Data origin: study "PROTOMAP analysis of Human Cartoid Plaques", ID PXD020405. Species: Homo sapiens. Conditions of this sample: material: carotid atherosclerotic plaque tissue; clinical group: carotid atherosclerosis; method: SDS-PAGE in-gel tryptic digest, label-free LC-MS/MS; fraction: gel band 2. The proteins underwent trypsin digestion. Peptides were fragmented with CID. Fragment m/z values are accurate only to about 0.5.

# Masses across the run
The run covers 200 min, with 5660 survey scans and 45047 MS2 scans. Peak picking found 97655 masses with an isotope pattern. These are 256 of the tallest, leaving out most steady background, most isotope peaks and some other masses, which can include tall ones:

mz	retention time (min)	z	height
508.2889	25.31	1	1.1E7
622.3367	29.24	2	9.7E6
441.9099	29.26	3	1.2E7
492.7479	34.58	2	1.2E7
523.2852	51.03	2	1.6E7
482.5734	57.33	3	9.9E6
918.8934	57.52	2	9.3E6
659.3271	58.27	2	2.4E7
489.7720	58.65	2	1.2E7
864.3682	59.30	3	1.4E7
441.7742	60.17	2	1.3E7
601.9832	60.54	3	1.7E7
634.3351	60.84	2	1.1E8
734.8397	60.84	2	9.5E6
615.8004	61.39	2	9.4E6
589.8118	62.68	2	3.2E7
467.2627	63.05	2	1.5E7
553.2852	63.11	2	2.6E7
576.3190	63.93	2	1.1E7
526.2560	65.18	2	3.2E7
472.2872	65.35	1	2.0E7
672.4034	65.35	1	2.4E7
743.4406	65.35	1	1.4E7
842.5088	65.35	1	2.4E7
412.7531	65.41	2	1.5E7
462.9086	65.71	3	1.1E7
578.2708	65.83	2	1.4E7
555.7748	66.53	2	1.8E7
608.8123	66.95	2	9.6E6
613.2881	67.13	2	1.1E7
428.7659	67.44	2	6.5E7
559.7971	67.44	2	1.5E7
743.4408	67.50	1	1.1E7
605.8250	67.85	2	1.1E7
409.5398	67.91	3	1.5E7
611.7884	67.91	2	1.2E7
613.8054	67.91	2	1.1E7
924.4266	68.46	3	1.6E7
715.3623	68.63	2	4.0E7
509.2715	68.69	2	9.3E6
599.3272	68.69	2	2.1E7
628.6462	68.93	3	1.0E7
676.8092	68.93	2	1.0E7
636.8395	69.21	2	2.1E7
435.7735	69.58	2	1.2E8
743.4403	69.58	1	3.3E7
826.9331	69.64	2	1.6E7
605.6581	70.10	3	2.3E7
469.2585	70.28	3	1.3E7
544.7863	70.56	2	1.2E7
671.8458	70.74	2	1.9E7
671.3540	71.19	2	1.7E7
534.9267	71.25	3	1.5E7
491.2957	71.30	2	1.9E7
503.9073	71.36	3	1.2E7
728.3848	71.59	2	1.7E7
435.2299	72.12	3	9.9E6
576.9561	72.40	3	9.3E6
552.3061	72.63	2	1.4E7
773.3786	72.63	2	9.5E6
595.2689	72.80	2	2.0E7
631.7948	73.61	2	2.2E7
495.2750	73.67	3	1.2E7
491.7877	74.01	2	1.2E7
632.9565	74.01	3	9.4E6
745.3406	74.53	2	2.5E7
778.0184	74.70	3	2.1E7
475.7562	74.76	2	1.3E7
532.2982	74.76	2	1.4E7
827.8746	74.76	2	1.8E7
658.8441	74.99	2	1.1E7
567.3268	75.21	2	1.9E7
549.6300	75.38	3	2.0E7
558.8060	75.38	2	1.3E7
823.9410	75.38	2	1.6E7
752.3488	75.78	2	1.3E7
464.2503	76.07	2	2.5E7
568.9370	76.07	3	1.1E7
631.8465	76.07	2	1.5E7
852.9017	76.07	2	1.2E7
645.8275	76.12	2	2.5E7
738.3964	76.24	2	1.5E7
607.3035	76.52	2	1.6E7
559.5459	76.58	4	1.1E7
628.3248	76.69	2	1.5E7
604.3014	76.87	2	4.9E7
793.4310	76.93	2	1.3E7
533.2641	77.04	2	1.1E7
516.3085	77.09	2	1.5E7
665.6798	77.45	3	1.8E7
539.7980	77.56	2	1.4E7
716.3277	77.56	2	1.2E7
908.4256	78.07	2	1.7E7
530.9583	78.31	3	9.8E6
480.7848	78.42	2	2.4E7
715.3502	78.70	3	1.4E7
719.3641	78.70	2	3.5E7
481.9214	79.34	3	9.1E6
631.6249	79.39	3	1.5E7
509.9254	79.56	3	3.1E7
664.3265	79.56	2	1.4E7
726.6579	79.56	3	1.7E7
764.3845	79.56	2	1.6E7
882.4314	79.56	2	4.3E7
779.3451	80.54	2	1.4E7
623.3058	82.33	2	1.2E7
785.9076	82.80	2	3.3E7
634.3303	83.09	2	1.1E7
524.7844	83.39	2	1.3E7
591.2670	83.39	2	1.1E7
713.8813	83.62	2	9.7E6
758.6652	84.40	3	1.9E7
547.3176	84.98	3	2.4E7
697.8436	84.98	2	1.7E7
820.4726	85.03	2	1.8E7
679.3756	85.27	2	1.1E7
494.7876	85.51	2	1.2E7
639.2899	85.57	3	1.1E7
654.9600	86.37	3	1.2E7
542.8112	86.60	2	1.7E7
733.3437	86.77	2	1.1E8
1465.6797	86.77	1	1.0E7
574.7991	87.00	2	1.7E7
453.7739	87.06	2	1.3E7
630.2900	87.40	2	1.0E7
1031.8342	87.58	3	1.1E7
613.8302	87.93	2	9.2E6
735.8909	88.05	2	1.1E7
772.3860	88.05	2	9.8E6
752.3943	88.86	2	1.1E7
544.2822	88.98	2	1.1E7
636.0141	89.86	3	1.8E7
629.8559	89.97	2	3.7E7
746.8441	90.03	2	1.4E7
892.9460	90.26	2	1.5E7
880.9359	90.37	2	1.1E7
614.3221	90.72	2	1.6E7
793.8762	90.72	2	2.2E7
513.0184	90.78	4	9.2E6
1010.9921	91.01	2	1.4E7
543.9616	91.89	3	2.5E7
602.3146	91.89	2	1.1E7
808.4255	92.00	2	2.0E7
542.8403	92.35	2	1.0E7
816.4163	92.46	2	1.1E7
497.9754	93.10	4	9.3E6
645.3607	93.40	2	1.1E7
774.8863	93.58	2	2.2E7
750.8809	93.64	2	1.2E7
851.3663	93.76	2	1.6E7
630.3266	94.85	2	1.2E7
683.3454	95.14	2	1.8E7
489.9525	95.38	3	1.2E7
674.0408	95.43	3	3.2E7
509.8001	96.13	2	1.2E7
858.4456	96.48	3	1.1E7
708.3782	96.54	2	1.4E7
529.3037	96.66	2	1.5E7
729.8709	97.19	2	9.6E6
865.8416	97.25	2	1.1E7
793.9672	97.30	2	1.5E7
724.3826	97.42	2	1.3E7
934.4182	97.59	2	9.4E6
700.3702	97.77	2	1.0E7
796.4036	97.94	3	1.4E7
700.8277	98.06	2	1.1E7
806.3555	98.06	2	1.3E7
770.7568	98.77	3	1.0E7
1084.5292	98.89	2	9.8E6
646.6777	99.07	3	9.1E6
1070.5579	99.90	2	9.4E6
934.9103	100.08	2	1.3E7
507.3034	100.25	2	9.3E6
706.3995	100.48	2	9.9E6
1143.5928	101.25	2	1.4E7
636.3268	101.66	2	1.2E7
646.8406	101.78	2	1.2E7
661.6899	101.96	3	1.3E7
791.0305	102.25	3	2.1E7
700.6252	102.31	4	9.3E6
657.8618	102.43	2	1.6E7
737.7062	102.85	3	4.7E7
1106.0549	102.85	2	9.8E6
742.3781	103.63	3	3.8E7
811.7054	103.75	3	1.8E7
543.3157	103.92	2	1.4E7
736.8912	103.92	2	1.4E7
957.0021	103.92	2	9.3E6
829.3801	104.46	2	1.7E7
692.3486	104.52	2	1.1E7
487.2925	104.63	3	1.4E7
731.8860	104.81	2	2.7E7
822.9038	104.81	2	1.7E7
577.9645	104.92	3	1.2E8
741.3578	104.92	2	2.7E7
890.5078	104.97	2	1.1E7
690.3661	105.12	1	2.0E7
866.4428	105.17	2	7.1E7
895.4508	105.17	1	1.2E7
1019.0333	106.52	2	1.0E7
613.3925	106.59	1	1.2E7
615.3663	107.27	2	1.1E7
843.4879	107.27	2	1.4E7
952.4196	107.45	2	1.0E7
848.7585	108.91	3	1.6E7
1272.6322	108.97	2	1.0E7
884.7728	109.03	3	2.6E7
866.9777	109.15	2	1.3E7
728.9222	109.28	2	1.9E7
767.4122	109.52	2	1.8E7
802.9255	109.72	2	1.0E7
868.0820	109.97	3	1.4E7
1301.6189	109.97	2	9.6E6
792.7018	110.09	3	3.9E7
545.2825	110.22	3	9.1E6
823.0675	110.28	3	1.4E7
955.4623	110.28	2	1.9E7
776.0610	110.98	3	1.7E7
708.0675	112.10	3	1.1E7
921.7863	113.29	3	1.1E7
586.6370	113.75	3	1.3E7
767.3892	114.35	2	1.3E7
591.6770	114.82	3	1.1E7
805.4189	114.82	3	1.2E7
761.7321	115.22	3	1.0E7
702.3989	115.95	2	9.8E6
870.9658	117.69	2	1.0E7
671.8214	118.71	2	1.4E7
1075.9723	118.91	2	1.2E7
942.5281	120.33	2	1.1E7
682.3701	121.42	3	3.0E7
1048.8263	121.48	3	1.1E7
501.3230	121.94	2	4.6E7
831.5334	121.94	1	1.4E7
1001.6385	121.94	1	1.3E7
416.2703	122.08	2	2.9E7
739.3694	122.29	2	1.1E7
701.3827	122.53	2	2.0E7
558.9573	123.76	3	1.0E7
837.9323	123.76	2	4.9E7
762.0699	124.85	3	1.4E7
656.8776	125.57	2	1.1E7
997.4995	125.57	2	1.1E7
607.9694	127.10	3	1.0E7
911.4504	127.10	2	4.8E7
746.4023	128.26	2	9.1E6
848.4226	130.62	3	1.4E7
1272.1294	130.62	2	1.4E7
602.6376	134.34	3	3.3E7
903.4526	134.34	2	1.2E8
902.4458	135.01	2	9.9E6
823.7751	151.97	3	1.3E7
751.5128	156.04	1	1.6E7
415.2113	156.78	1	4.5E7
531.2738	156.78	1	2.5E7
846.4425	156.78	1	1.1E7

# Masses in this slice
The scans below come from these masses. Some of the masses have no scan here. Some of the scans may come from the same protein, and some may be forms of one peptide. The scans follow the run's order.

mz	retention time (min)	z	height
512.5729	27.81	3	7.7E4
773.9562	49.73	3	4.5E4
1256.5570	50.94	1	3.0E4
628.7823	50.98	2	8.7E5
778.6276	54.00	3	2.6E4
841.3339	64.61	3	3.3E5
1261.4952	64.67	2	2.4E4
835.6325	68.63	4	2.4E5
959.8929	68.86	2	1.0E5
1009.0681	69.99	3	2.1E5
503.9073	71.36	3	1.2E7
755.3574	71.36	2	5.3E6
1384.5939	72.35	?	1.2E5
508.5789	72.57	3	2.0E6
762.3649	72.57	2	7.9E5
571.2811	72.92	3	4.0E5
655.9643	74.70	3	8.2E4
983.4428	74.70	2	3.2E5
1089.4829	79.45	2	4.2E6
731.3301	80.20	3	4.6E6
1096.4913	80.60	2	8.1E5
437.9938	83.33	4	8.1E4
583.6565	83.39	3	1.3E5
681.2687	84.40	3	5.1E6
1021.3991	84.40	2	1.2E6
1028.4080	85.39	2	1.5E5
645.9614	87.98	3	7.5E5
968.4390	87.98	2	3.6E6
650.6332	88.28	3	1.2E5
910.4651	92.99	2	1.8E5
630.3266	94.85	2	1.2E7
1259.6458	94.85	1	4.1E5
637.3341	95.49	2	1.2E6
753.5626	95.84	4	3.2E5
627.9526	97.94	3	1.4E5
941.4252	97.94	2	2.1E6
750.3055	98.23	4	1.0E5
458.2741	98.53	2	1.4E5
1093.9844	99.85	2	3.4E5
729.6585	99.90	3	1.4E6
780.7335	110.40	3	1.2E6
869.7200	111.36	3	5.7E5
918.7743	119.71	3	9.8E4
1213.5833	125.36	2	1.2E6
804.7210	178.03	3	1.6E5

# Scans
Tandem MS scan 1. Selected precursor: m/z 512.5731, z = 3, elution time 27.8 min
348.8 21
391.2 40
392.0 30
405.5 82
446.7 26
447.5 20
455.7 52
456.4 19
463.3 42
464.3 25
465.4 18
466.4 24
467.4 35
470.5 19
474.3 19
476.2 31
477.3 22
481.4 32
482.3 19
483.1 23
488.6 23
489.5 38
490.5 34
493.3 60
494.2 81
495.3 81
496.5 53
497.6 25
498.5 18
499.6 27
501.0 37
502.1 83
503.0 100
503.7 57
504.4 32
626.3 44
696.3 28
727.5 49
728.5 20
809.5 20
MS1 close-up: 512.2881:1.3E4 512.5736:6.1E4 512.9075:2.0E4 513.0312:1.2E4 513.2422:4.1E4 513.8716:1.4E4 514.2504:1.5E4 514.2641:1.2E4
Best candidate: HRTGDEITYQC[Carbamidomethyl]R (high, 90%)
Source protein: Complement factor H (CFH, P08603)
Marked peaks:
463.3 → y3
626.3 → y4
727.5 → y5
696.3 → b6
348.8 → b6 2+
809.5 → b7
405.5 → b7 2+
455.7 → b8 2+
446.7 → b8-H2O 2+
728.5 → y5 13C

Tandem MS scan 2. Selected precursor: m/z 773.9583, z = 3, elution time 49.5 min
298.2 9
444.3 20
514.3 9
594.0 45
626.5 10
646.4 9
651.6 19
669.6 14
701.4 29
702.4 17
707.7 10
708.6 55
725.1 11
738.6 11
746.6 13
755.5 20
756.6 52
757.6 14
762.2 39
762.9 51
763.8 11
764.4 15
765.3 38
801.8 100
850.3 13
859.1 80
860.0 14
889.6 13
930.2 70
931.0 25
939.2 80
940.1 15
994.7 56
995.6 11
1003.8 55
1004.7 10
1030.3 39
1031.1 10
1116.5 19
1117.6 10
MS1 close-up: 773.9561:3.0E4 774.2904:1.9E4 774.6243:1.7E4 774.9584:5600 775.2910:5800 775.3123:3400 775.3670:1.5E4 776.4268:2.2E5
Best candidate: QWEC[Carbamidomethyl]DGENDC[Carbamidomethyl]HDQSDEAPK (very high, 99%)
Source protein: Prolow-density lipoprotein receptor-related protein 1 (LRP1, Q07954)
Marked peaks:
646.4 → y6
889.6 → y8
594.0 → y10 2+
651.6 → y11 2+
708.6 → y12 2+
801.8 → y14 2+
859.1 → y15 2+
626.5 → y16 3+
669.6 → y17 3+
701.4 → b5-H2O
298.2 → y3-NH3 or b2-NH3
444.3 → y4 or b3
939.2 → y16 2+ or b15 2+
1003.8 → y17 2+ or b16 2+
702.4 → b5-H2O 13C

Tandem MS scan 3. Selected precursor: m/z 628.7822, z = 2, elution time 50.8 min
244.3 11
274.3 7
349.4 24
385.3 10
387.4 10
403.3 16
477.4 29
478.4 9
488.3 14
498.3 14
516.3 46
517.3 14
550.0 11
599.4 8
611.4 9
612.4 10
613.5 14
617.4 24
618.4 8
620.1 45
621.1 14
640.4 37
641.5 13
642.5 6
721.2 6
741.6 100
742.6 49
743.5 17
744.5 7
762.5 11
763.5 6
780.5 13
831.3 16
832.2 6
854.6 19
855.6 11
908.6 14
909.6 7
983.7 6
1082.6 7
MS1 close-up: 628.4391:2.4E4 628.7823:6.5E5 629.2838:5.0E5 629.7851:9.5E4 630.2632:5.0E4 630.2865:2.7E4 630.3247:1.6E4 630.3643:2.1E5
Best candidate: TGDEITYQC[Propionamide]R (high, 90%)
Source protein: Complement factor H (CFH, P08603)
Marked peaks:
349.4 → y2
477.4 → y3
640.4 → y4
741.6 → y5
854.6 → y6
983.7 → y7
550.0 → y8 2+
274.3 → b3
403.3 → b4
516.3 → b5
617.4 → b6
780.5 → b7
908.6 → b8
1082.6 → b9
385.3 → b4-H2O
498.3 → b5-H2O
599.4 → b6-H2O
762.5 → b7-H2O
620.1 → precursor-H2O 2+
478.4 → y3 13C
517.3 → b5 13C
618.4 → b6 13C
641.5 → y4 13C
742.6 → y5 13C
763.5 → b7-H2O 13C
855.6 → y6 13C
909.6 → b8 13C

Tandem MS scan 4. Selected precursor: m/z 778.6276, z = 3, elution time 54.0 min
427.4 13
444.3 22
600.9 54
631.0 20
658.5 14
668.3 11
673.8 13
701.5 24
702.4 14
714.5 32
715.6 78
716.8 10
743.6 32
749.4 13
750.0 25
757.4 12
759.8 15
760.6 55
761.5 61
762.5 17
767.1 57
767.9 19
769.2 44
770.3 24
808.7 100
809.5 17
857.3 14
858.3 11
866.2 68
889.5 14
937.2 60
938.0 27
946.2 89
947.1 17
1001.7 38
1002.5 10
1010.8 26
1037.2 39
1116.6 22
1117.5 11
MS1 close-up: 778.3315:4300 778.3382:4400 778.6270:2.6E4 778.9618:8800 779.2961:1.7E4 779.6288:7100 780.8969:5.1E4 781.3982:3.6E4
Compared with scan 2, the neutral mass is about 14.01 Da heavier. Recurring here: scan 2's y8. Shifted by that mass, divided by the ion's charge: that scan's y10 2+ to 600.9, y11 2+ to 658.5, y12 2+ to 715.6, y14 2+ to 808.7, y15 2+ to 866.2.
Best candidate: QWEC[Carbamidomethyl]DGENDC[Propionamide]HDQSDEAPK (moderate, 70%)
Source protein: Prolow-density lipoprotein receptor-related protein 1 (LRP1, Q07954), if the peptide is right
Marked peaks:
889.5 → y8
600.9 → y10 2+
658.5 → y11 2+
715.6 → y12 2+
808.7 → y14 2+
866.2 → y15 2+
631.0 → y16 3+
757.4 → y7-NH3
444.3 → y4 or b3
946.2 → y16 2+ or b15 2+
1010.8 → y17 2+ or b16 2+

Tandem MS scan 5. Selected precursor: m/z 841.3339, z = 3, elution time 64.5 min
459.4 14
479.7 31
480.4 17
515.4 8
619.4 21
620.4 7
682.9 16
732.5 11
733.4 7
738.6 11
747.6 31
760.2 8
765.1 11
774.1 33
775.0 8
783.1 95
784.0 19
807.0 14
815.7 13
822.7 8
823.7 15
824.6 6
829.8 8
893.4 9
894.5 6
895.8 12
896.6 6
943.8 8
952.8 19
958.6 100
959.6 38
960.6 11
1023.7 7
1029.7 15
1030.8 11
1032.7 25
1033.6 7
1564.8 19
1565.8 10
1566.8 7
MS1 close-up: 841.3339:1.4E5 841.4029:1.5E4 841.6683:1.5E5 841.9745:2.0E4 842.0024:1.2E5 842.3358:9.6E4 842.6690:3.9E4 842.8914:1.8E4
Best candidate: C[Carbamidomethyl]DGERDC[Carbamidomethyl]PDGSDEAPEIC[Carbamidomethyl]PQSK (high, 90%)
Source protein: Prolow-density lipoprotein receptor-related protein 1 (LRP1, Q07954)
Marked peaks:
459.4 → y4
619.4 → y5
732.5 → y6
958.6 → y8
479.7 → y8 2+
1029.7 → y9
515.4 → y9 2+
815.7 → y15 2+
733.4 → b6
893.4 → b7
682.9 → b12 2+
747.6 → b13 2+
1564.8 → b14
783.1 → b14 2+
952.8 → b17 2+
1032.7 → b18 2+
738.6 → b13-H2O 2+
774.1 → b14-H2O 2+
1023.7 → b18-H2O 2+
895.8 → y16 2+ or b16 2+
620.4 → y5 13C
894.5 → b7 13C
959.6 → y8 13C
1030.8 → y9 13C
1565.8 → b14 13C

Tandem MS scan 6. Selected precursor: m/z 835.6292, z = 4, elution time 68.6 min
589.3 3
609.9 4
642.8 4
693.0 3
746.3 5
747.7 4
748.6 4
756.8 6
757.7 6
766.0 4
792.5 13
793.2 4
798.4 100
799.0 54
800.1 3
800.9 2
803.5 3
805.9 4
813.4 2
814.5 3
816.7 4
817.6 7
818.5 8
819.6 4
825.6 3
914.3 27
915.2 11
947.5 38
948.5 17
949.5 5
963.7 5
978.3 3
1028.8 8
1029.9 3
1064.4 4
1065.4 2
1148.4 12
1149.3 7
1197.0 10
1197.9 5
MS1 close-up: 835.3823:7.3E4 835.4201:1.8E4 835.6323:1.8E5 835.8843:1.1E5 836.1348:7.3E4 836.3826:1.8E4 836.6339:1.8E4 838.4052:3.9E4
Best candidate: KC[Carbamidomethyl]EAEEAEPPAATQPQ[Deamidated]TSETQTSHLPESER (low, 45%) / KC[Carbamidomethyl]EAEEAEPPAATQ[Deamidated]PQTSETQTSHLPESER (very low, 20%) / KC[Carbamidomethyl]EAEEAEPPAATQPQTSETQ[Deamidated]TSHLPESER (very low, 15%)
Source protein: Apoptotic chromatin condensation inducer in the nucleus (ACIN1, Q9UKV3), if the peptide is right
Marked peaks, taking the likeliest candidate:
914.3 → y16 2+
1148.4 → y21 2+
1197.0 → y22 2+
798.4 → y22 3+
818.5 → b7
947.5 → b8
792.5 → y22-H2O 3+ or y14-H2O 2+
1028.8 → b19 2+ or y18 2+
819.6 → b7 13C
948.5 → b8 13C

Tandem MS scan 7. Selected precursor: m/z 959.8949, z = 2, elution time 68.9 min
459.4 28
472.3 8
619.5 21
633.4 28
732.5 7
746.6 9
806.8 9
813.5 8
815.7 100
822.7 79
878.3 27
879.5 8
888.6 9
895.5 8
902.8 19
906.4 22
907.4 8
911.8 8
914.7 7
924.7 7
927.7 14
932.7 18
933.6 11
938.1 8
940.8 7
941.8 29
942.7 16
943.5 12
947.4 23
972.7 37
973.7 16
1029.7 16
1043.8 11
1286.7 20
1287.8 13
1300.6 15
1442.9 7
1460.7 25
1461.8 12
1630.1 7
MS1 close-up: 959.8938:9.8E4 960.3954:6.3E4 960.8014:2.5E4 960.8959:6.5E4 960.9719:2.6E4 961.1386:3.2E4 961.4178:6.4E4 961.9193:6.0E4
Best candidate: DC[Carbamidomethyl]PDGSDEAPEIC[Propionamide]PQSK (high, 90%)
Source protein: Prolow-density lipoprotein receptor-related protein 1 (LRP1, Q07954)
Marked peaks:
459.4 → y4
633.4 → y5
746.6 → y6
972.7 → y8
1043.8 → y9
1287.8 → y11
822.7 → y15 2+
902.8 → y16 2+
947.4 → b9
1286.7 → b12
1460.7 → b13
813.5 → y15-H2O 2+
973.7 → y8 13C
1461.8 → b13 13C

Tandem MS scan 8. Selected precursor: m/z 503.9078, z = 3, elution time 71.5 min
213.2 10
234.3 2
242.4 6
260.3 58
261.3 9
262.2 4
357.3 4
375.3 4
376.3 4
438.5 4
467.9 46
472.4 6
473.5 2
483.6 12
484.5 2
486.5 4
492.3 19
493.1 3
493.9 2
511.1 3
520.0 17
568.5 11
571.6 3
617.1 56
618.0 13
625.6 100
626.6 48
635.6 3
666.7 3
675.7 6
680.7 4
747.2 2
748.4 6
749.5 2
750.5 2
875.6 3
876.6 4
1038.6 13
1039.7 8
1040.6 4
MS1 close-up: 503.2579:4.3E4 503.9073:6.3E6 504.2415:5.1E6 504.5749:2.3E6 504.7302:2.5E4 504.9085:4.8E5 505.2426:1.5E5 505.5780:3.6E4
Best candidate: C[Carbamidomethyl]TLKPC[Carbamidomethyl]DYPDIK (very high, 99%)
Source protein: Complement factor H (CFH, P08603)
Marked peaks:
260.3 → y2
472.4 → y4
635.6 → y5
750.5 → y6
675.7 → y11 2+
875.6 → b7
438.5 → b7 2+
1038.6 → b8
520.0 → b8 2+
242.4 → y2-H2O
617.1 → b10-H2O 2+
234.3 → a2
568.5 → b9 2+ or y9 2+
473.5 → y4 13C
1039.7 → b8 13C

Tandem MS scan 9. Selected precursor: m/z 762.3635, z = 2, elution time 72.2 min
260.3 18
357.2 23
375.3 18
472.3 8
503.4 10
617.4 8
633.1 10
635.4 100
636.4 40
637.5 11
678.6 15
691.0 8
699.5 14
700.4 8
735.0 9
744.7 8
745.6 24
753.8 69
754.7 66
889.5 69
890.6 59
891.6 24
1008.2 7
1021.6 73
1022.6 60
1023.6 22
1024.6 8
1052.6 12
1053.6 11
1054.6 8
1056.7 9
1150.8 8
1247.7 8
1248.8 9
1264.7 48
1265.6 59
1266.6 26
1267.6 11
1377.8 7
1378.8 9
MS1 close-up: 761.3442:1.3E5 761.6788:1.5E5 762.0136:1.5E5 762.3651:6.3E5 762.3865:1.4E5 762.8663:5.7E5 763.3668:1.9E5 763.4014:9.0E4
Best candidate: no reliable match

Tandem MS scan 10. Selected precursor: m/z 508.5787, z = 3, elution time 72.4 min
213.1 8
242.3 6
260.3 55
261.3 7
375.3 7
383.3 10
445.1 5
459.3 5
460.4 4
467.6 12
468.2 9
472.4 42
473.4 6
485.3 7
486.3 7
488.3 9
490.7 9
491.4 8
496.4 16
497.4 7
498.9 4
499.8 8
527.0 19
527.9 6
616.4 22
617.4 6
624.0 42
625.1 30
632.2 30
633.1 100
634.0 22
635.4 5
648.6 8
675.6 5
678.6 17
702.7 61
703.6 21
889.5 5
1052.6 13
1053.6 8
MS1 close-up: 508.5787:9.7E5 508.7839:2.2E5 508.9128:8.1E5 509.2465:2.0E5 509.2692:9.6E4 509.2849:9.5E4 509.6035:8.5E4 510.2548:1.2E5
Against scan 8, the neutral mass is about 14.01 Da heavier. Recurring here: that scan's y2, y4, y5 and y11 2+. Shifted by that mass, divided by the ion's charge: that scan's b7 to 889.5, b8 to 1052.6, b8 2+ to 527.0.
Best candidate: C[Propionamide]TLKPC[Carbamidomethyl]DYPDIK (moderate, 75%)
Source protein: Complement factor H (CFH, P08603), if the peptide is right
Marked peaks:
260.3 → y2
375.3 → y3
472.4 → y4
635.4 → y5
675.6 → y11 2+
889.5 → b7
1052.6 → b8
527.0 → b8 2+
633.1 → b10 2+
242.3 → y2-H2O
624.0 → b10-H2O 2+
473.4 → y4 13C
1053.6 → b8 13C

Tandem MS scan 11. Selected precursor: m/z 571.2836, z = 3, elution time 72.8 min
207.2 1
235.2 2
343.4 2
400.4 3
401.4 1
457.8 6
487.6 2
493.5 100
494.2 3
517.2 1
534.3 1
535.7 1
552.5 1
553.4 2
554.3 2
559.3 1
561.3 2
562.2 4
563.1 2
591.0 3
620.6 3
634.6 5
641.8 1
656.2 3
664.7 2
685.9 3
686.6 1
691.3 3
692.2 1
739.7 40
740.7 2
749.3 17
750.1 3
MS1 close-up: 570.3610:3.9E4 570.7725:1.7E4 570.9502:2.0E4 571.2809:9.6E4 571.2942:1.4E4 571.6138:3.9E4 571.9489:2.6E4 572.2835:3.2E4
Best candidate: unidentified

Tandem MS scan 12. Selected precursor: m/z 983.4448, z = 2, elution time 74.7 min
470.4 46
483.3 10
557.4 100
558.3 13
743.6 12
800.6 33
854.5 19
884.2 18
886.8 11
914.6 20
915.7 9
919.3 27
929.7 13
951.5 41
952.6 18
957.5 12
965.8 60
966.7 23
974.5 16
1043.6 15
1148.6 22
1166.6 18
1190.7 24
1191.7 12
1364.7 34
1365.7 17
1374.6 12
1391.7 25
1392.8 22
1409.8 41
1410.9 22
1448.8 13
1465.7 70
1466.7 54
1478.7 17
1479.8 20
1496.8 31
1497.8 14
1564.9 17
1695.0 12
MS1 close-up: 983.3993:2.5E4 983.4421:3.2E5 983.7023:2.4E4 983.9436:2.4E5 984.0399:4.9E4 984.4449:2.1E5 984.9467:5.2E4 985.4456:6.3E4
Best candidate: AQTTVTC[Propionamide]M[Oxidation]ENGWSPTPR (high, 90%)
Source protein: Complement factor H (CFH, P08603)
Marked peaks:
470.4 → y4
557.4 → y5
743.6 → y6
800.6 → y7
914.6 → y8
1043.6 → y9
1190.7 → y10
1364.7 → y11
1465.7 → y12
1564.9 → y13
884.2 → y15 2+
1166.6 → b10
1409.8 → b12
1496.8 → b13
1695.0 → b15
1448.8 → y12-NH3
483.3 → b5-H2O
1148.6 → b10-H2O
1391.7 → b12-H2O
1478.7 → b13-H2O
1479.8 → b13-NH3
974.5 → precursor-H2O 2+
558.3 → y5 13C
915.7 → y8 13C
1191.7 → y10 13C
1365.7 → y11 13C
1392.8 → b12-H2O 13C
1410.9 → b12 13C
1466.7 → y12 13C
1497.8 → b13 13C

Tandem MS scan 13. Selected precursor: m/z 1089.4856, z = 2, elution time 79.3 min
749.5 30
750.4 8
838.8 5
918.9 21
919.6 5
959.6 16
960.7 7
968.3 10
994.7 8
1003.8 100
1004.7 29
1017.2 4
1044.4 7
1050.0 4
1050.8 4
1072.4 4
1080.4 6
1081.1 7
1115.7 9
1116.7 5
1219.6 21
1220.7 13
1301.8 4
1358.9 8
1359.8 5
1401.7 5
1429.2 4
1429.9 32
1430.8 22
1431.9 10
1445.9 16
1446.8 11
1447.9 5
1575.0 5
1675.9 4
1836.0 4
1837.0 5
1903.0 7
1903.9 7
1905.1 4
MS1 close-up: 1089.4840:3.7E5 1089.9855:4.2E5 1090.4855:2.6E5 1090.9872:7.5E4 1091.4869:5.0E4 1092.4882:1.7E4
Best candidate: GDAVC[Carbamidomethyl]TESGWRPLPSC[Carbamidomethyl]EEK (very high, 99%)
Source protein: Complement factor H (CFH, P08603)
Marked peaks:
749.5 → y6
959.6 → y8
1115.7 → y9
1301.8 → y10
1358.9 → y11
1445.9 → y12
1575.0 → y13
1675.9 → y14
1836.0 → y15
918.9 → y15 2+
968.3 → y16 2+
1003.8 → y17 2+
1219.6 → b11
1429.9 → b13
1903.0 → b17
994.7 → y17-H2O 2+
1401.7 → a13
750.4 → y6 13C
960.7 → y8 13C
1116.7 → y9 13C
1220.7 → b11 13C
1359.8 → y11 13C
1430.8 → b13 13C
1446.8 → y12 13C
1837.0 → y15 13C
1903.9 → b17 13C

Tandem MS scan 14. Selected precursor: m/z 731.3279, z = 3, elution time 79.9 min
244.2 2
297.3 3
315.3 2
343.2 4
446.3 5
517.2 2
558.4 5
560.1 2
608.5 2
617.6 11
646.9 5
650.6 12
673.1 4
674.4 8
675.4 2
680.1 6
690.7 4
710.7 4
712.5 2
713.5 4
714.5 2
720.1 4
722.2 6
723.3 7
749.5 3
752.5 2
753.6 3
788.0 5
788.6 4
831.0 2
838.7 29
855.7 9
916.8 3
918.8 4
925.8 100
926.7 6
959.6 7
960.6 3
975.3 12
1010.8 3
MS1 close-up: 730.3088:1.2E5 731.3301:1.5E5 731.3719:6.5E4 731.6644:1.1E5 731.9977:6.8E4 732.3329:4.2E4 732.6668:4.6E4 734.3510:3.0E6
Relative to scan 13, the neutral mass is about 14.01 Da heavier. Recurring here: scan 13's y6 and y8. Shifted by that mass, divided by the ion's charge: scan 13's y15 2+ to 925.8, y16 2+ to 975.3, y17 2+ to 1010.8.
Best candidate: GDAVC[Propionamide]TESGWRPLPSC[Carbamidomethyl]EEK (high, 90%)
Source protein: Complement factor H (CFH, P08603)
Marked peaks:
749.5 → y6
959.6 → y8
558.4 → y9 2+
680.1 → y11 2+
788.0 → y13 2+
838.7 → y14 2+
925.8 → y15 2+
975.3 → y16 2+
650.6 → y16 3+
1010.8 → y17 2+
244.2 → b3
343.2 → b4
517.2 → b5
446.3 → b9 2+
617.6 → b11 2+ or y15 3+
960.6 → y8 13C

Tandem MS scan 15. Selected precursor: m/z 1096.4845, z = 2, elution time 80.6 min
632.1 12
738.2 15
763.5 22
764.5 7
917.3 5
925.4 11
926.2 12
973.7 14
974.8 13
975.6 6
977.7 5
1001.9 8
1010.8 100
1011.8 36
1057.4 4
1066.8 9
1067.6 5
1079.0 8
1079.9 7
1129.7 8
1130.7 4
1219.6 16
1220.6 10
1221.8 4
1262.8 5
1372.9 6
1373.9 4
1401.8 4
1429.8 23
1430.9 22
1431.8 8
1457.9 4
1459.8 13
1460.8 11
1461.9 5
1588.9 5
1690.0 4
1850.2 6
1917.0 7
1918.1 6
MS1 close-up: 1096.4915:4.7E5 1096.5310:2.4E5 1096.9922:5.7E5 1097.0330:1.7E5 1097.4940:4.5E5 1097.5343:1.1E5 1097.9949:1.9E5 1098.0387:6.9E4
Best candidate: GDAVC[Carbamidomethyl]TESGWRPLPSC[Propionamide]EEK (very low, 35%)
Source protein: Complement factor H (CFH, P08603), if the peptide is right
Marked peaks:
763.5 → y6
973.7 → y8
1129.7 → y9
1372.9 → y11
1459.8 → y12
1588.9 → y13
1690.0 → y14
925.4 → y15 2+
1010.8 → y17 2+
1219.6 → b11
1429.8 → b13
1917.0 → b17
1401.8 → a13
764.5 → y6 13C
1130.7 → y9 13C
1220.6 → b11 13C
1373.9 → y11 13C
1430.9 → b13 13C
1460.8 → y12 13C
1918.1 → b17 13C

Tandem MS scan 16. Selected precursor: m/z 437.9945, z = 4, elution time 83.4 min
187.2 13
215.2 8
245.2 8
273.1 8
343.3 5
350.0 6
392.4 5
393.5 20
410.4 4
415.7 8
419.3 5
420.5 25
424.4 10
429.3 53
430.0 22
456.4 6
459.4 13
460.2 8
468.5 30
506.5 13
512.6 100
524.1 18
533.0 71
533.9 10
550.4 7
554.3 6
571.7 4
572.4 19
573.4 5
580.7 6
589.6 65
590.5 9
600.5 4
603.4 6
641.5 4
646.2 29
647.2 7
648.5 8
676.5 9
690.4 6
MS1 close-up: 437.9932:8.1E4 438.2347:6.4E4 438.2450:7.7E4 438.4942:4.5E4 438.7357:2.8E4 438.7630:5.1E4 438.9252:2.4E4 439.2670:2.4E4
Best candidate: TLDEILENQKPALHK (very high, 99%)
Source protein: Utrophin (UTRN, P46939)
Marked peaks:
533.0 → y9 2+
589.6 → y10 2+
393.5 → y10 3+
646.2 → y11 2+
512.6 → y13 3+
215.2 → b2
459.4 → b4
572.4 → b5
641.5 → b11 2+
676.5 → y6-NH3
524.1 → y9-H2O 2+
554.3 → b5-H2O
187.2 → a2
468.5 → y4 or y8 2+
573.4 → b5 13C

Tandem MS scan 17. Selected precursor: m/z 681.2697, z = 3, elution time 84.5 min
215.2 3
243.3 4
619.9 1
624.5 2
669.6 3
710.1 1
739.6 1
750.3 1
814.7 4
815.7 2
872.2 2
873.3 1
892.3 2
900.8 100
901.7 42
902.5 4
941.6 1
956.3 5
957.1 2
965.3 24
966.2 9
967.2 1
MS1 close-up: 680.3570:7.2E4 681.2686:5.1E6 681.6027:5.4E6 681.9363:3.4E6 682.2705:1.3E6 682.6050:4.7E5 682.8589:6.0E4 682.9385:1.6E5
Best candidate: IEGDEEMHC[Carbamidomethyl]SDDGFWSK (very high, 99%)
Source protein: Complement factor H (CFH, P08603)
Marked peaks:
624.5 → y5
739.6 → y6
814.7 → y13 2+
872.2 → y14 2+
900.8 → y15 2+
965.3 → y16 2+
243.3 → b2
956.3 → y16-H2O 2+

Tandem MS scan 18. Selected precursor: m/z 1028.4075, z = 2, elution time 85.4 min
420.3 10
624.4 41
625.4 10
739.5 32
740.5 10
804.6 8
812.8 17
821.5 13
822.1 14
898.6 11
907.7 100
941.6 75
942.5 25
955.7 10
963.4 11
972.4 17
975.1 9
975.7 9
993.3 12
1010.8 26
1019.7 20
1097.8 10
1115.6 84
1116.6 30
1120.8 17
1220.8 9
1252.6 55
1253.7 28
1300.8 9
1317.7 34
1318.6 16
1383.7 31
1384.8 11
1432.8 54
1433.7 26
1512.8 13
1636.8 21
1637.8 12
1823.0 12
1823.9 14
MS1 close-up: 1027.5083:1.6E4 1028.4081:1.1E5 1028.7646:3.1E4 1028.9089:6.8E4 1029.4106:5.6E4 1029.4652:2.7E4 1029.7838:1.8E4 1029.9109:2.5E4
Against scan 17, this peptide measures about 14.01 Da heavier. Recurring here: that scan's y5 and y6. Moved by the same mass, divided by the ion's charge: that scan's y13 2+ to 821.5, y15 2+ to 907.7.
Best candidate: IEGDEEMHC[Propionamide]SDDGFWSK (moderate, 70%)
Source protein: Complement factor H (CFH, P08603), if the peptide is right
Marked peaks:
420.3 → y3
624.4 → y5
739.5 → y6
941.6 → y8
1115.6 → y9
1252.6 → y10
1383.7 → y11
1512.8 → y12
821.5 → y13 2+
907.7 → y15 2+
804.6 → b7
1317.7 → b11
1432.8 → b12
1636.8 → b14
1823.0 → b15
955.7 → b16 2+
898.6 → y15-H2O 2+
1019.7 → precursor-H2O 2+
625.4 → y5 13C
740.5 → y6 13C
942.5 → y8 13C
1116.6 → y9 13C
1253.7 → y10 13C
1318.6 → b11 13C
1384.8 → y11 13C
1433.7 → b12 13C
1637.8 → b14 13C
1823.9 → b15 13C

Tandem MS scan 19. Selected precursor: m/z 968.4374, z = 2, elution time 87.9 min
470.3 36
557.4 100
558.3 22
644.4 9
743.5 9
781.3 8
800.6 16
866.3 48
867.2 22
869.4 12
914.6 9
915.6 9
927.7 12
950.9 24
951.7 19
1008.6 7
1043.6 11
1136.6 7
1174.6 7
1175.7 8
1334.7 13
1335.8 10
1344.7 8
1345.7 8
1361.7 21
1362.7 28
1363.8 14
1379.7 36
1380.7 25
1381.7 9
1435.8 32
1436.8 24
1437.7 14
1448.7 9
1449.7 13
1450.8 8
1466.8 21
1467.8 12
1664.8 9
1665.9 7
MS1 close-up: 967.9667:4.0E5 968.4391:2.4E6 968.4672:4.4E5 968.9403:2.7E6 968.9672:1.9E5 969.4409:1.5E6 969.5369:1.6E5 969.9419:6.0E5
Against scan 12, this peptide measures about 30.01 Da lighter. Recurring here: that scan's y4, y5, y6, y7, y8 and y9. Shifted by that mass: that scan's b10 to 1136.6, b12 to 1379.7, b13 to 1466.8, b15 to 1664.8, y11 to 1334.7.
Best candidate: AQTTVTC[Carbamidomethyl]MENGWSPTPR (very high, 99%)
Source protein: Complement factor H (CFH, P08603)
Marked peaks:
470.3 → y4
557.4 → y5
743.5 → y6
800.6 → y7
914.6 → y8
1043.6 → y9
1174.6 → y10
1334.7 → y11
1435.8 → y12
869.4 → y15 2+
1136.6 → b10
1379.7 → b12
1466.8 → b13
1664.8 → b15
1175.7 → b11-H2O
1361.7 → b12-H2O
1362.7 → b12-NH3
1448.7 → b13-H2O
1449.7 → b13-NH3
558.3 → y5 13C
1335.8 → y11 13C
1363.8 → b12-NH3 13C
1380.7 → b12 13C
1436.8 → y12 13C
1450.8 → b13-NH3 13C
1467.8 → b13 13C
1665.9 → b15 13C

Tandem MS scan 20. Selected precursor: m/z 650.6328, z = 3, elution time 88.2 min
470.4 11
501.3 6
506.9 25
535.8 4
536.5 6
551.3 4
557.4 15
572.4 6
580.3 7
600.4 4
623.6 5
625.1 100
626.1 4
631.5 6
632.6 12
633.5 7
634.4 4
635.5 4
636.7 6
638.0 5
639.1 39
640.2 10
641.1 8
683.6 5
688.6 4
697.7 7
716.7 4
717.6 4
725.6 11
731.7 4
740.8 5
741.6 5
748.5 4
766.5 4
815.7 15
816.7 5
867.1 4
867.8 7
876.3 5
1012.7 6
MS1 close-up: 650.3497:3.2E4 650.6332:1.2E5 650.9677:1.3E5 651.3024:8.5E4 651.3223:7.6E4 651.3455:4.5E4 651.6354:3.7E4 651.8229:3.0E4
Best candidate: AQTTVTC[Propionamide]MENGWSPTPR (very low, 30%)
Source protein: Complement factor H (CFH, P08603), if the peptide is right
Marked peaks:
470.4 → y4
557.4 → y5
725.6 → y12 2+
501.3 → b5

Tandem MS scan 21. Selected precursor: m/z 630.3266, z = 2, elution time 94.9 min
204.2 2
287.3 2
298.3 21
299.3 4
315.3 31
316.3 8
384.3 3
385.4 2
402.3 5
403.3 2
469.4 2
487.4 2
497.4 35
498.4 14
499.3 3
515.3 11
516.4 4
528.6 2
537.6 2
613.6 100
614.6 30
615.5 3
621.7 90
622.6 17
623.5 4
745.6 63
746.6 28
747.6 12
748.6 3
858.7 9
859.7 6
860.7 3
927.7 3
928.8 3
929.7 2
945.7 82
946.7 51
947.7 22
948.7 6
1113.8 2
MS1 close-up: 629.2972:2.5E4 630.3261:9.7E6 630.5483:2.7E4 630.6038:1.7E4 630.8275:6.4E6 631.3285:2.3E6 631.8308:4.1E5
Best candidate: WQSIPLC[Carbamidomethyl]VEK (very high, 99%)
Source protein: Complement factor H (CFH, P08603)
Marked peaks:
745.6 → y6
858.7 → y7
945.7 → y8
315.3 → b2
402.3 → b3
515.3 → b4
1113.8 → b9
927.7 → y8-H2O
528.6 → y9-H2O 2+
298.3 → b2-NH3
384.3 → b3-H2O
497.4 → b4-H2O
287.3 → a2
487.4 → a4
621.7 → precursor-H2O 2+
403.3 → b3 13C
516.4 → b4 13C
746.6 → y6 13C
859.7 → y7 13C
946.7 → y8 13C

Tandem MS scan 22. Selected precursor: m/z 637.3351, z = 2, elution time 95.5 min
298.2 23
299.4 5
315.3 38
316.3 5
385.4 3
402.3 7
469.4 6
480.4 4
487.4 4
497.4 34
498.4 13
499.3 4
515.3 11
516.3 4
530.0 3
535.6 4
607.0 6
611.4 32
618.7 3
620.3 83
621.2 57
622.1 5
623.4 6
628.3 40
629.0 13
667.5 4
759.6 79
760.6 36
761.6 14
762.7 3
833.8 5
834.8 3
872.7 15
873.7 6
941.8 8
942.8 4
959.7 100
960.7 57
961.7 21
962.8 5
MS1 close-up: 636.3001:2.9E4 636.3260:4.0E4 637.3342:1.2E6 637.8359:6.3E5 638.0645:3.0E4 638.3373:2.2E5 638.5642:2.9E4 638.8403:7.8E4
Best candidate: WQSIPLC[Propionamide]VEK (very low, 35%)
Source protein: Complement factor H (CFH, P08603), if the peptide is right
Marked peaks:
759.6 → y6
872.7 → y7
959.7 → y8
480.4 → y8 2+
315.3 → b2
402.3 → b3
515.3 → b4
941.8 → y8-H2O
298.2 → b2-NH3
385.4 → b3-NH3
497.4 → b4-H2O
487.4 → a4
628.3 → precursor-H2O 2+
516.3 → b4 13C
760.6 → y6 13C
873.7 → y7 13C
942.8 → y8-H2O 13C
960.7 → y8 13C

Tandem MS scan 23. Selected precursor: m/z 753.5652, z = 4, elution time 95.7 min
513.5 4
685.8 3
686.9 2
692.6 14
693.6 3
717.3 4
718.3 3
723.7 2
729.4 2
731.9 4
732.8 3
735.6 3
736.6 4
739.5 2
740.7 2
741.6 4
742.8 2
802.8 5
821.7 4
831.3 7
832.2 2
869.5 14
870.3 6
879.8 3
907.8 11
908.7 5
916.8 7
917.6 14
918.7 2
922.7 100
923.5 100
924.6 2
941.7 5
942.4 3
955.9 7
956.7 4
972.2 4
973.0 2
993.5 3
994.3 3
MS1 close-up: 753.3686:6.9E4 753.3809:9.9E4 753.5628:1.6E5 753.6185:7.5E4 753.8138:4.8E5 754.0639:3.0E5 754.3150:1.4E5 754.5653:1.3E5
Best candidate: unidentified

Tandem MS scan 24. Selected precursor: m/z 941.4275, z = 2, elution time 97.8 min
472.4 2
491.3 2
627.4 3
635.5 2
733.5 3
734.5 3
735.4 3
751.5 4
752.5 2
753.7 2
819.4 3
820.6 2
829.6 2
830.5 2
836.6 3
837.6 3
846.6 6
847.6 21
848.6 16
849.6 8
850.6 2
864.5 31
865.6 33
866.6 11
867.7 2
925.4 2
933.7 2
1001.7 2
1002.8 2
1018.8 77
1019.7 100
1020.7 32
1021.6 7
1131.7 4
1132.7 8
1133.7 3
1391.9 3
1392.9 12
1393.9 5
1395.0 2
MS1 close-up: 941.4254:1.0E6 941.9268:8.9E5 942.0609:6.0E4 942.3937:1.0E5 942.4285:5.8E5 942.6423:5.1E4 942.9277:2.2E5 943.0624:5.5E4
Best candidate: not identified

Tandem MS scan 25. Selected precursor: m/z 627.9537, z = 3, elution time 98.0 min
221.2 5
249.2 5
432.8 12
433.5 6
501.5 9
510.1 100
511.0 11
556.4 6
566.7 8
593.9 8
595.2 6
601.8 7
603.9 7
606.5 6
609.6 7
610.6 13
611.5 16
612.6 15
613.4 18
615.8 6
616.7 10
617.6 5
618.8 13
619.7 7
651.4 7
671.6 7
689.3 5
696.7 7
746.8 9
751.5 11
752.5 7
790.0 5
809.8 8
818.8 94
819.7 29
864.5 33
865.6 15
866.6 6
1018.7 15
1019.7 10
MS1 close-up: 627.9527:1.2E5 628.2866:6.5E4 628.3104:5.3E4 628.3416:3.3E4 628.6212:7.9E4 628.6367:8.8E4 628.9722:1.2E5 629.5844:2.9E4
Best candidate: unassigned

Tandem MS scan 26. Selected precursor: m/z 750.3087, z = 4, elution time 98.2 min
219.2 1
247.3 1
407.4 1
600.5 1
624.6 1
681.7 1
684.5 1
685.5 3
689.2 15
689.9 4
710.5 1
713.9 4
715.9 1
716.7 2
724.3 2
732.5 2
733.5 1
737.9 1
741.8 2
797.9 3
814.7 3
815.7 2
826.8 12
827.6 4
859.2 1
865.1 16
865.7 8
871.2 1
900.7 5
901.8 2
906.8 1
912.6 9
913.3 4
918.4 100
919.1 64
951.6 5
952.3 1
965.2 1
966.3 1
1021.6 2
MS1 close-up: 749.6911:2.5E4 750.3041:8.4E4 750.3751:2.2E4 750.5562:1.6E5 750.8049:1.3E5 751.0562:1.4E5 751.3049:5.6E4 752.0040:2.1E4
Best candidate: FVC[Carbamidomethyl]NSGYKIEGDEEMHC[Carbamidomethyl]SDDGFWSK picked at isotope +1 (low, 55%) / FVC[Carbamidomethyl]N[Deamidated]SGYKIEGDEEMHC[Carbamidomethyl]SDDGFWSK (very low, 20%)
Source protein: Complement factor H (CFH, P08603), if the peptide is right
Marked peaks, taking the likeliest candidate:
900.7 → y15 2+
826.8 → y21 3+

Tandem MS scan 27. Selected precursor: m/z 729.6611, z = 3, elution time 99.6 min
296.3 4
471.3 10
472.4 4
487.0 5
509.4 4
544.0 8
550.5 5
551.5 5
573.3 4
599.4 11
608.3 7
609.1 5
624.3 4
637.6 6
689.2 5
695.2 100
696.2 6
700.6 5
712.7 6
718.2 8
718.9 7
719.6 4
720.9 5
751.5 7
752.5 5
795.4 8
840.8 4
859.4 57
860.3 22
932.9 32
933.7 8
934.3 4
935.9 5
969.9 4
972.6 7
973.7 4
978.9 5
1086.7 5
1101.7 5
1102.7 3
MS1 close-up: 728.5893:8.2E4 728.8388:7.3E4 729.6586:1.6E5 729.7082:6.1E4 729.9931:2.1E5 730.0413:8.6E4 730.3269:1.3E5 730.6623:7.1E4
Best candidate: KC[Carbamidomethyl]YFPYLEN[Deamidated]GYNQNYGR (high, 90%) / KC[Carbamidomethyl]YFPYLENGYN[Deamidated]QNYGR (very low, 10%)
Source protein: Complement factor H (CFH, P08603) (or a close relative)
Marked peaks, taking the likeliest candidate:
509.4 → y4
751.5 → y6
1086.7 → y9
544.0 → y9 2+
599.4 → b4
859.4 → b6
972.6 → b7
1101.7 → b8
551.5 → b8 2+
718.9 → b11 2+
860.3 → b6 13C
973.7 → b7 13C
1102.7 → b8 13C

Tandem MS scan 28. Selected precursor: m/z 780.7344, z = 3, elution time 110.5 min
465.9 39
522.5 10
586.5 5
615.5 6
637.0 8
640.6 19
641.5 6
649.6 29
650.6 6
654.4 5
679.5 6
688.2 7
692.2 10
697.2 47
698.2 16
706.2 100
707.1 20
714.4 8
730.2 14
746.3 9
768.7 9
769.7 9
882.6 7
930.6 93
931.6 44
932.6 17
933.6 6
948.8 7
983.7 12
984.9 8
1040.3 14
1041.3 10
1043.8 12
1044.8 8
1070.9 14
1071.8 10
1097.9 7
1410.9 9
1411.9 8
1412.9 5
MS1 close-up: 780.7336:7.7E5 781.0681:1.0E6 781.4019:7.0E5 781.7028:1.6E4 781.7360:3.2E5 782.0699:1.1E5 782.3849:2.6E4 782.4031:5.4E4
Best candidate: SITC[Propionamide]IHGVWTQLPQC[Carbamidomethyl]VAIDK (moderate, 70%)
Source protein: Complement factor H (CFH, P08603), if the peptide is right
Marked peaks:
930.6 → y8
465.9 → y8 2+
1043.8 → y9
522.5 → y9 2+
586.5 → y10 2+
637.0 → y11 2+
730.2 → y12 2+
1070.9 → y18 2+
714.4 → y18 3+
882.6 → b8
649.6 → b11 2+
1410.9 → b12
706.2 → b12 2+
983.7 → b17 2+
1040.3 → b18 2+
1097.9 → b19 2+
640.6 → b11-H2O 2+
697.2 → b12-H2O 2+
931.6 → y8 13C
1044.8 → y9 13C
1411.9 → b12 13C

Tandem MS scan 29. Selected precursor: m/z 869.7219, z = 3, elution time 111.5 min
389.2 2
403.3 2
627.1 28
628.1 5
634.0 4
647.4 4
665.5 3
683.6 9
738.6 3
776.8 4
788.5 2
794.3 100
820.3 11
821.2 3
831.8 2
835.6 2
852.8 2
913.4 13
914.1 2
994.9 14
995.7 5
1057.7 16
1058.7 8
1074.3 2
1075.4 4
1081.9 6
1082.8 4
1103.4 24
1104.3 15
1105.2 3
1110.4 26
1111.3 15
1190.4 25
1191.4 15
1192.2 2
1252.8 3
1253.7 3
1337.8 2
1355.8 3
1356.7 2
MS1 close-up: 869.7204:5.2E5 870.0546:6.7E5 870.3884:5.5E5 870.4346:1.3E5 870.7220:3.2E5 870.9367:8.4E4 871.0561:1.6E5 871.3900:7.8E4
Best candidate: DLC[Carbamidomethyl]GC[Propionamide]YSVSSVLPGC[Carbamidomethyl]AEPWNHGK (low, 40%)
Source protein: Immunoglobulin heavy constant alpha 1 (IGHA1, P01876), if the peptide is right
Marked peaks:
738.6 → y6
627.1 → y11 2+
683.6 → y12 2+
820.3 → y15 2+
913.4 → y17 2+
994.9 → y18 2+
1110.4 → y20 2+
1190.4 → y21 2+
389.2 → b3
835.6 → b15 2+

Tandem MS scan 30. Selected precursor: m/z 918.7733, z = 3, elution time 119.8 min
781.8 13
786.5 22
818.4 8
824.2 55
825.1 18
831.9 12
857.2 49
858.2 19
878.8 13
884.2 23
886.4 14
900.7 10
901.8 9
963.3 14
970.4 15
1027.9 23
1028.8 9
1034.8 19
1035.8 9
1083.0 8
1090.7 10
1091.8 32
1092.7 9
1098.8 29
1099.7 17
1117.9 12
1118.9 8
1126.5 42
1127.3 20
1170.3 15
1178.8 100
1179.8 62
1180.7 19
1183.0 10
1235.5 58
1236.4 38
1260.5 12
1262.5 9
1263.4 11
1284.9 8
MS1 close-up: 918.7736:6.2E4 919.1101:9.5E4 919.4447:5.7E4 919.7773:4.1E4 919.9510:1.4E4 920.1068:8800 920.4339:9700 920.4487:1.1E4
Best candidate: no reliable match

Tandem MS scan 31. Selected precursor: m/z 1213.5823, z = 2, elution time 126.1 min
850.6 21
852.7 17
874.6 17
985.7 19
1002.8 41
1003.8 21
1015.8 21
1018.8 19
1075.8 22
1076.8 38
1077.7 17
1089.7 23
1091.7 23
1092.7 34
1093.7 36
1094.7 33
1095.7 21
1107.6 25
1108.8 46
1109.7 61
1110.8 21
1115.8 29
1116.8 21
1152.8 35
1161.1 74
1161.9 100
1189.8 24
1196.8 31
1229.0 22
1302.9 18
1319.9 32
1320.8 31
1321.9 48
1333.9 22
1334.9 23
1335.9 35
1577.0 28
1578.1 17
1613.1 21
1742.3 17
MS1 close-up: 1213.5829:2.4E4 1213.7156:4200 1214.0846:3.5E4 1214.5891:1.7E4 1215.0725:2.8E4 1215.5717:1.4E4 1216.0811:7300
Best candidate: not identified

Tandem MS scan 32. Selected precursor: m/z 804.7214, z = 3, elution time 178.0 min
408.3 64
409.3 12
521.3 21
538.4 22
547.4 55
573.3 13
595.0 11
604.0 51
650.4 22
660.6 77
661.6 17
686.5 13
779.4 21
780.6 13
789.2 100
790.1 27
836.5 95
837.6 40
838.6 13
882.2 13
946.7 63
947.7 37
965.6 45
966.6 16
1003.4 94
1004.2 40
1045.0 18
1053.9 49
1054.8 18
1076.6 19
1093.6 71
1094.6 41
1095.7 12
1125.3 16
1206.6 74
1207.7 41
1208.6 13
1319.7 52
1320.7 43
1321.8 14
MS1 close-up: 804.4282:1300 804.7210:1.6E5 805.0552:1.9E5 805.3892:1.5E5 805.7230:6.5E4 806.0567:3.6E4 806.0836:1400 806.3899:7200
Best candidate: VSVLC[Carbamidomethyl]QENYLIQEGEEITC[Carbamidomethyl]K (high, 90%)
Source protein: Complement factor H (CFH, P08603)
Marked peaks:
408.3 → y3
521.3 → y4
650.4 → y5
779.4 → y6
836.5 → y7
965.6 → y8
1319.7 → y11
789.2 → b13 2+
882.2 → b15 2+
946.7 → b16 2+
1003.4 → b17 2+
1053.9 → b18 2+
547.4 → y9 2+ or b9 2+
595.0 → b10-H2O 2+ or y10-H2O 2+
604.0 → y10 2+ or b10 2+
660.6 → y11 2+ or b11 2+
1076.6 → b9-NH3 or y9-NH3
1093.6 → y9 or b9
1206.6 → y10 or b10
409.3 → y3 13C
780.6 → y6 13C
837.6 → y7 13C
966.6 → y8 13C
1320.7 → y11 13C

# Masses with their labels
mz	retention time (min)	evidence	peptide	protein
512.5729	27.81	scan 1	HRTGDEITYQC[Carbamidomethyl]R	CFH
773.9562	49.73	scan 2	QWEC[Carbamidomethyl]DGENDC[Carbamidomethyl]HDQSDEAPK	LRP1
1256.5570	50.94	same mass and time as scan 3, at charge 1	TGDEITYQC[Propionamide]R	CFH
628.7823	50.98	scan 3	TGDEITYQC[Propionamide]R	CFH
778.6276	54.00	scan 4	QWEC[Carbamidomethyl]DGENDC[Propionamide]HDQSDEAPK (uncertain)	LRP1, if the peptide is right
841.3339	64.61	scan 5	C[Carbamidomethyl]DGERDC[Carbamidomethyl]PDGSDEAPEIC[Carbamidomethyl]PQSK	LRP1
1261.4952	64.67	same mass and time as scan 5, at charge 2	C[Carbamidomethyl]DGERDC[Carbamidomethyl]PDGSDEAPEIC[Carbamidomethyl]PQSK	LRP1
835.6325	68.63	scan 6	KC[Carbamidomethyl]EAEEAEPPAATQPQ[Deamidated]TSETQTSHLPESER (only a guess)	ACIN1, if the peptide is right
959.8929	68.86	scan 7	DC[Carbamidomethyl]PDGSDEAPEIC[Propionamide]PQSK	LRP1
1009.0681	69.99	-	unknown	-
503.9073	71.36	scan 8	C[Carbamidomethyl]TLKPC[Carbamidomethyl]DYPDIK	CFH
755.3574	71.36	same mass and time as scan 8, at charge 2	C[Carbamidomethyl]TLKPC[Carbamidomethyl]DYPDIK	CFH
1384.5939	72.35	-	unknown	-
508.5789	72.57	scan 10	C[Propionamide]TLKPC[Carbamidomethyl]DYPDIK (uncertain)	CFH, if the peptide is right
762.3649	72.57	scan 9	unknown	-
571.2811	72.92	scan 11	unknown	-
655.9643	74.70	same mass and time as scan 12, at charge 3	AQTTVTC[Propionamide]M[Oxidation]ENGWSPTPR	CFH
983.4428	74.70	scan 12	AQTTVTC[Propionamide]M[Oxidation]ENGWSPTPR	CFH
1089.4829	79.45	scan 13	GDAVC[Carbamidomethyl]TESGWRPLPSC[Carbamidomethyl]EEK	CFH
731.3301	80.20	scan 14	GDAVC[Propionamide]TESGWRPLPSC[Carbamidomethyl]EEK	CFH
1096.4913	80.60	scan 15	GDAVC[Carbamidomethyl]TESGWRPLPSC[Propionamide]EEK (only a guess)	CFH, if the peptide is right
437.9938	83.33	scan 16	TLDEILENQKPALHK	UTRN
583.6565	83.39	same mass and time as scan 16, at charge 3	TLDEILENQKPALHK	UTRN
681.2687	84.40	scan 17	IEGDEEMHC[Carbamidomethyl]SDDGFWSK	CFH
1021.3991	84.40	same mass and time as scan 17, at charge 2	IEGDEEMHC[Carbamidomethyl]SDDGFWSK	CFH
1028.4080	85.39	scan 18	IEGDEEMHC[Propionamide]SDDGFWSK (uncertain)	CFH, if the peptide is right
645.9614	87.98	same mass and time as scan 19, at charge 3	AQTTVTC[Carbamidomethyl]MENGWSPTPR	CFH
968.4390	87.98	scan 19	AQTTVTC[Carbamidomethyl]MENGWSPTPR	CFH
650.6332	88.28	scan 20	AQTTVTC[Propionamide]MENGWSPTPR (only a guess)	CFH, if the peptide is right
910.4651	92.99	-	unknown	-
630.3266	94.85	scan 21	WQSIPLC[Carbamidomethyl]VEK	CFH
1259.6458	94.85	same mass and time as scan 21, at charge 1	WQSIPLC[Carbamidomethyl]VEK	CFH
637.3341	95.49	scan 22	WQSIPLC[Propionamide]VEK (only a guess)	CFH, if the peptide is right
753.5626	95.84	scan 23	unknown	-
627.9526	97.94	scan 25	unknown	-
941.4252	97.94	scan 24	unknown	-
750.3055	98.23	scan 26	FVC[Carbamidomethyl]NSGYKIEGDEEMHC[Carbamidomethyl]SDDGFWSK picked at isotope +1 (uncertain)	CFH, if the peptide is right
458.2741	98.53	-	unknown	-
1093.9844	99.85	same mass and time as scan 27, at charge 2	KC[Carbamidomethyl]YFPYLEN[Deamidated]GYNQNYGR (site uncertain)	CFH (or a close relative)
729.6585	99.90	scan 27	KC[Carbamidomethyl]YFPYLEN[Deamidated]GYNQNYGR (site uncertain)	CFH (or a close relative)
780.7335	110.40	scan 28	SITC[Propionamide]IHGVWTQLPQC[Carbamidomethyl]VAIDK (uncertain)	CFH, if the peptide is right
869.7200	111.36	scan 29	DLC[Carbamidomethyl]GC[Propionamide]YSVSSVLPGC[Carbamidomethyl]AEPWNHGK (only a guess)	IGHA1, if the peptide is right
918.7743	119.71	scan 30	unknown	-
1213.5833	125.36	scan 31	unknown	-
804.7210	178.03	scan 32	VSVLC[Carbamidomethyl]QENYLIQEGEEITC[Carbamidomethyl]K	CFH

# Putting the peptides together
- Scans 1, 3, 8, 12, 13, 14, 17, 19, 21, 27 and 32: 9 peptides of Complement factor H (CFH, P08603). These scans cover residues 184-200, 247-265, 284-295, 320-331, 388-404, 425-441, 835-854 and 858-867 of its 1231 residues. 1 of the peptides could also come from a close relative. Scans 10, 15, 18, 20, 22, 26 and 28 may belong here too.
- Scans 2, 5 and 7: 3 peptides of Prolow-density lipoprotein receptor-related protein 1 (LRP1, Q07954). These scans cover residues 47-68 and 2875-2893 of its 4544 residues. Scan 4 may belong here too.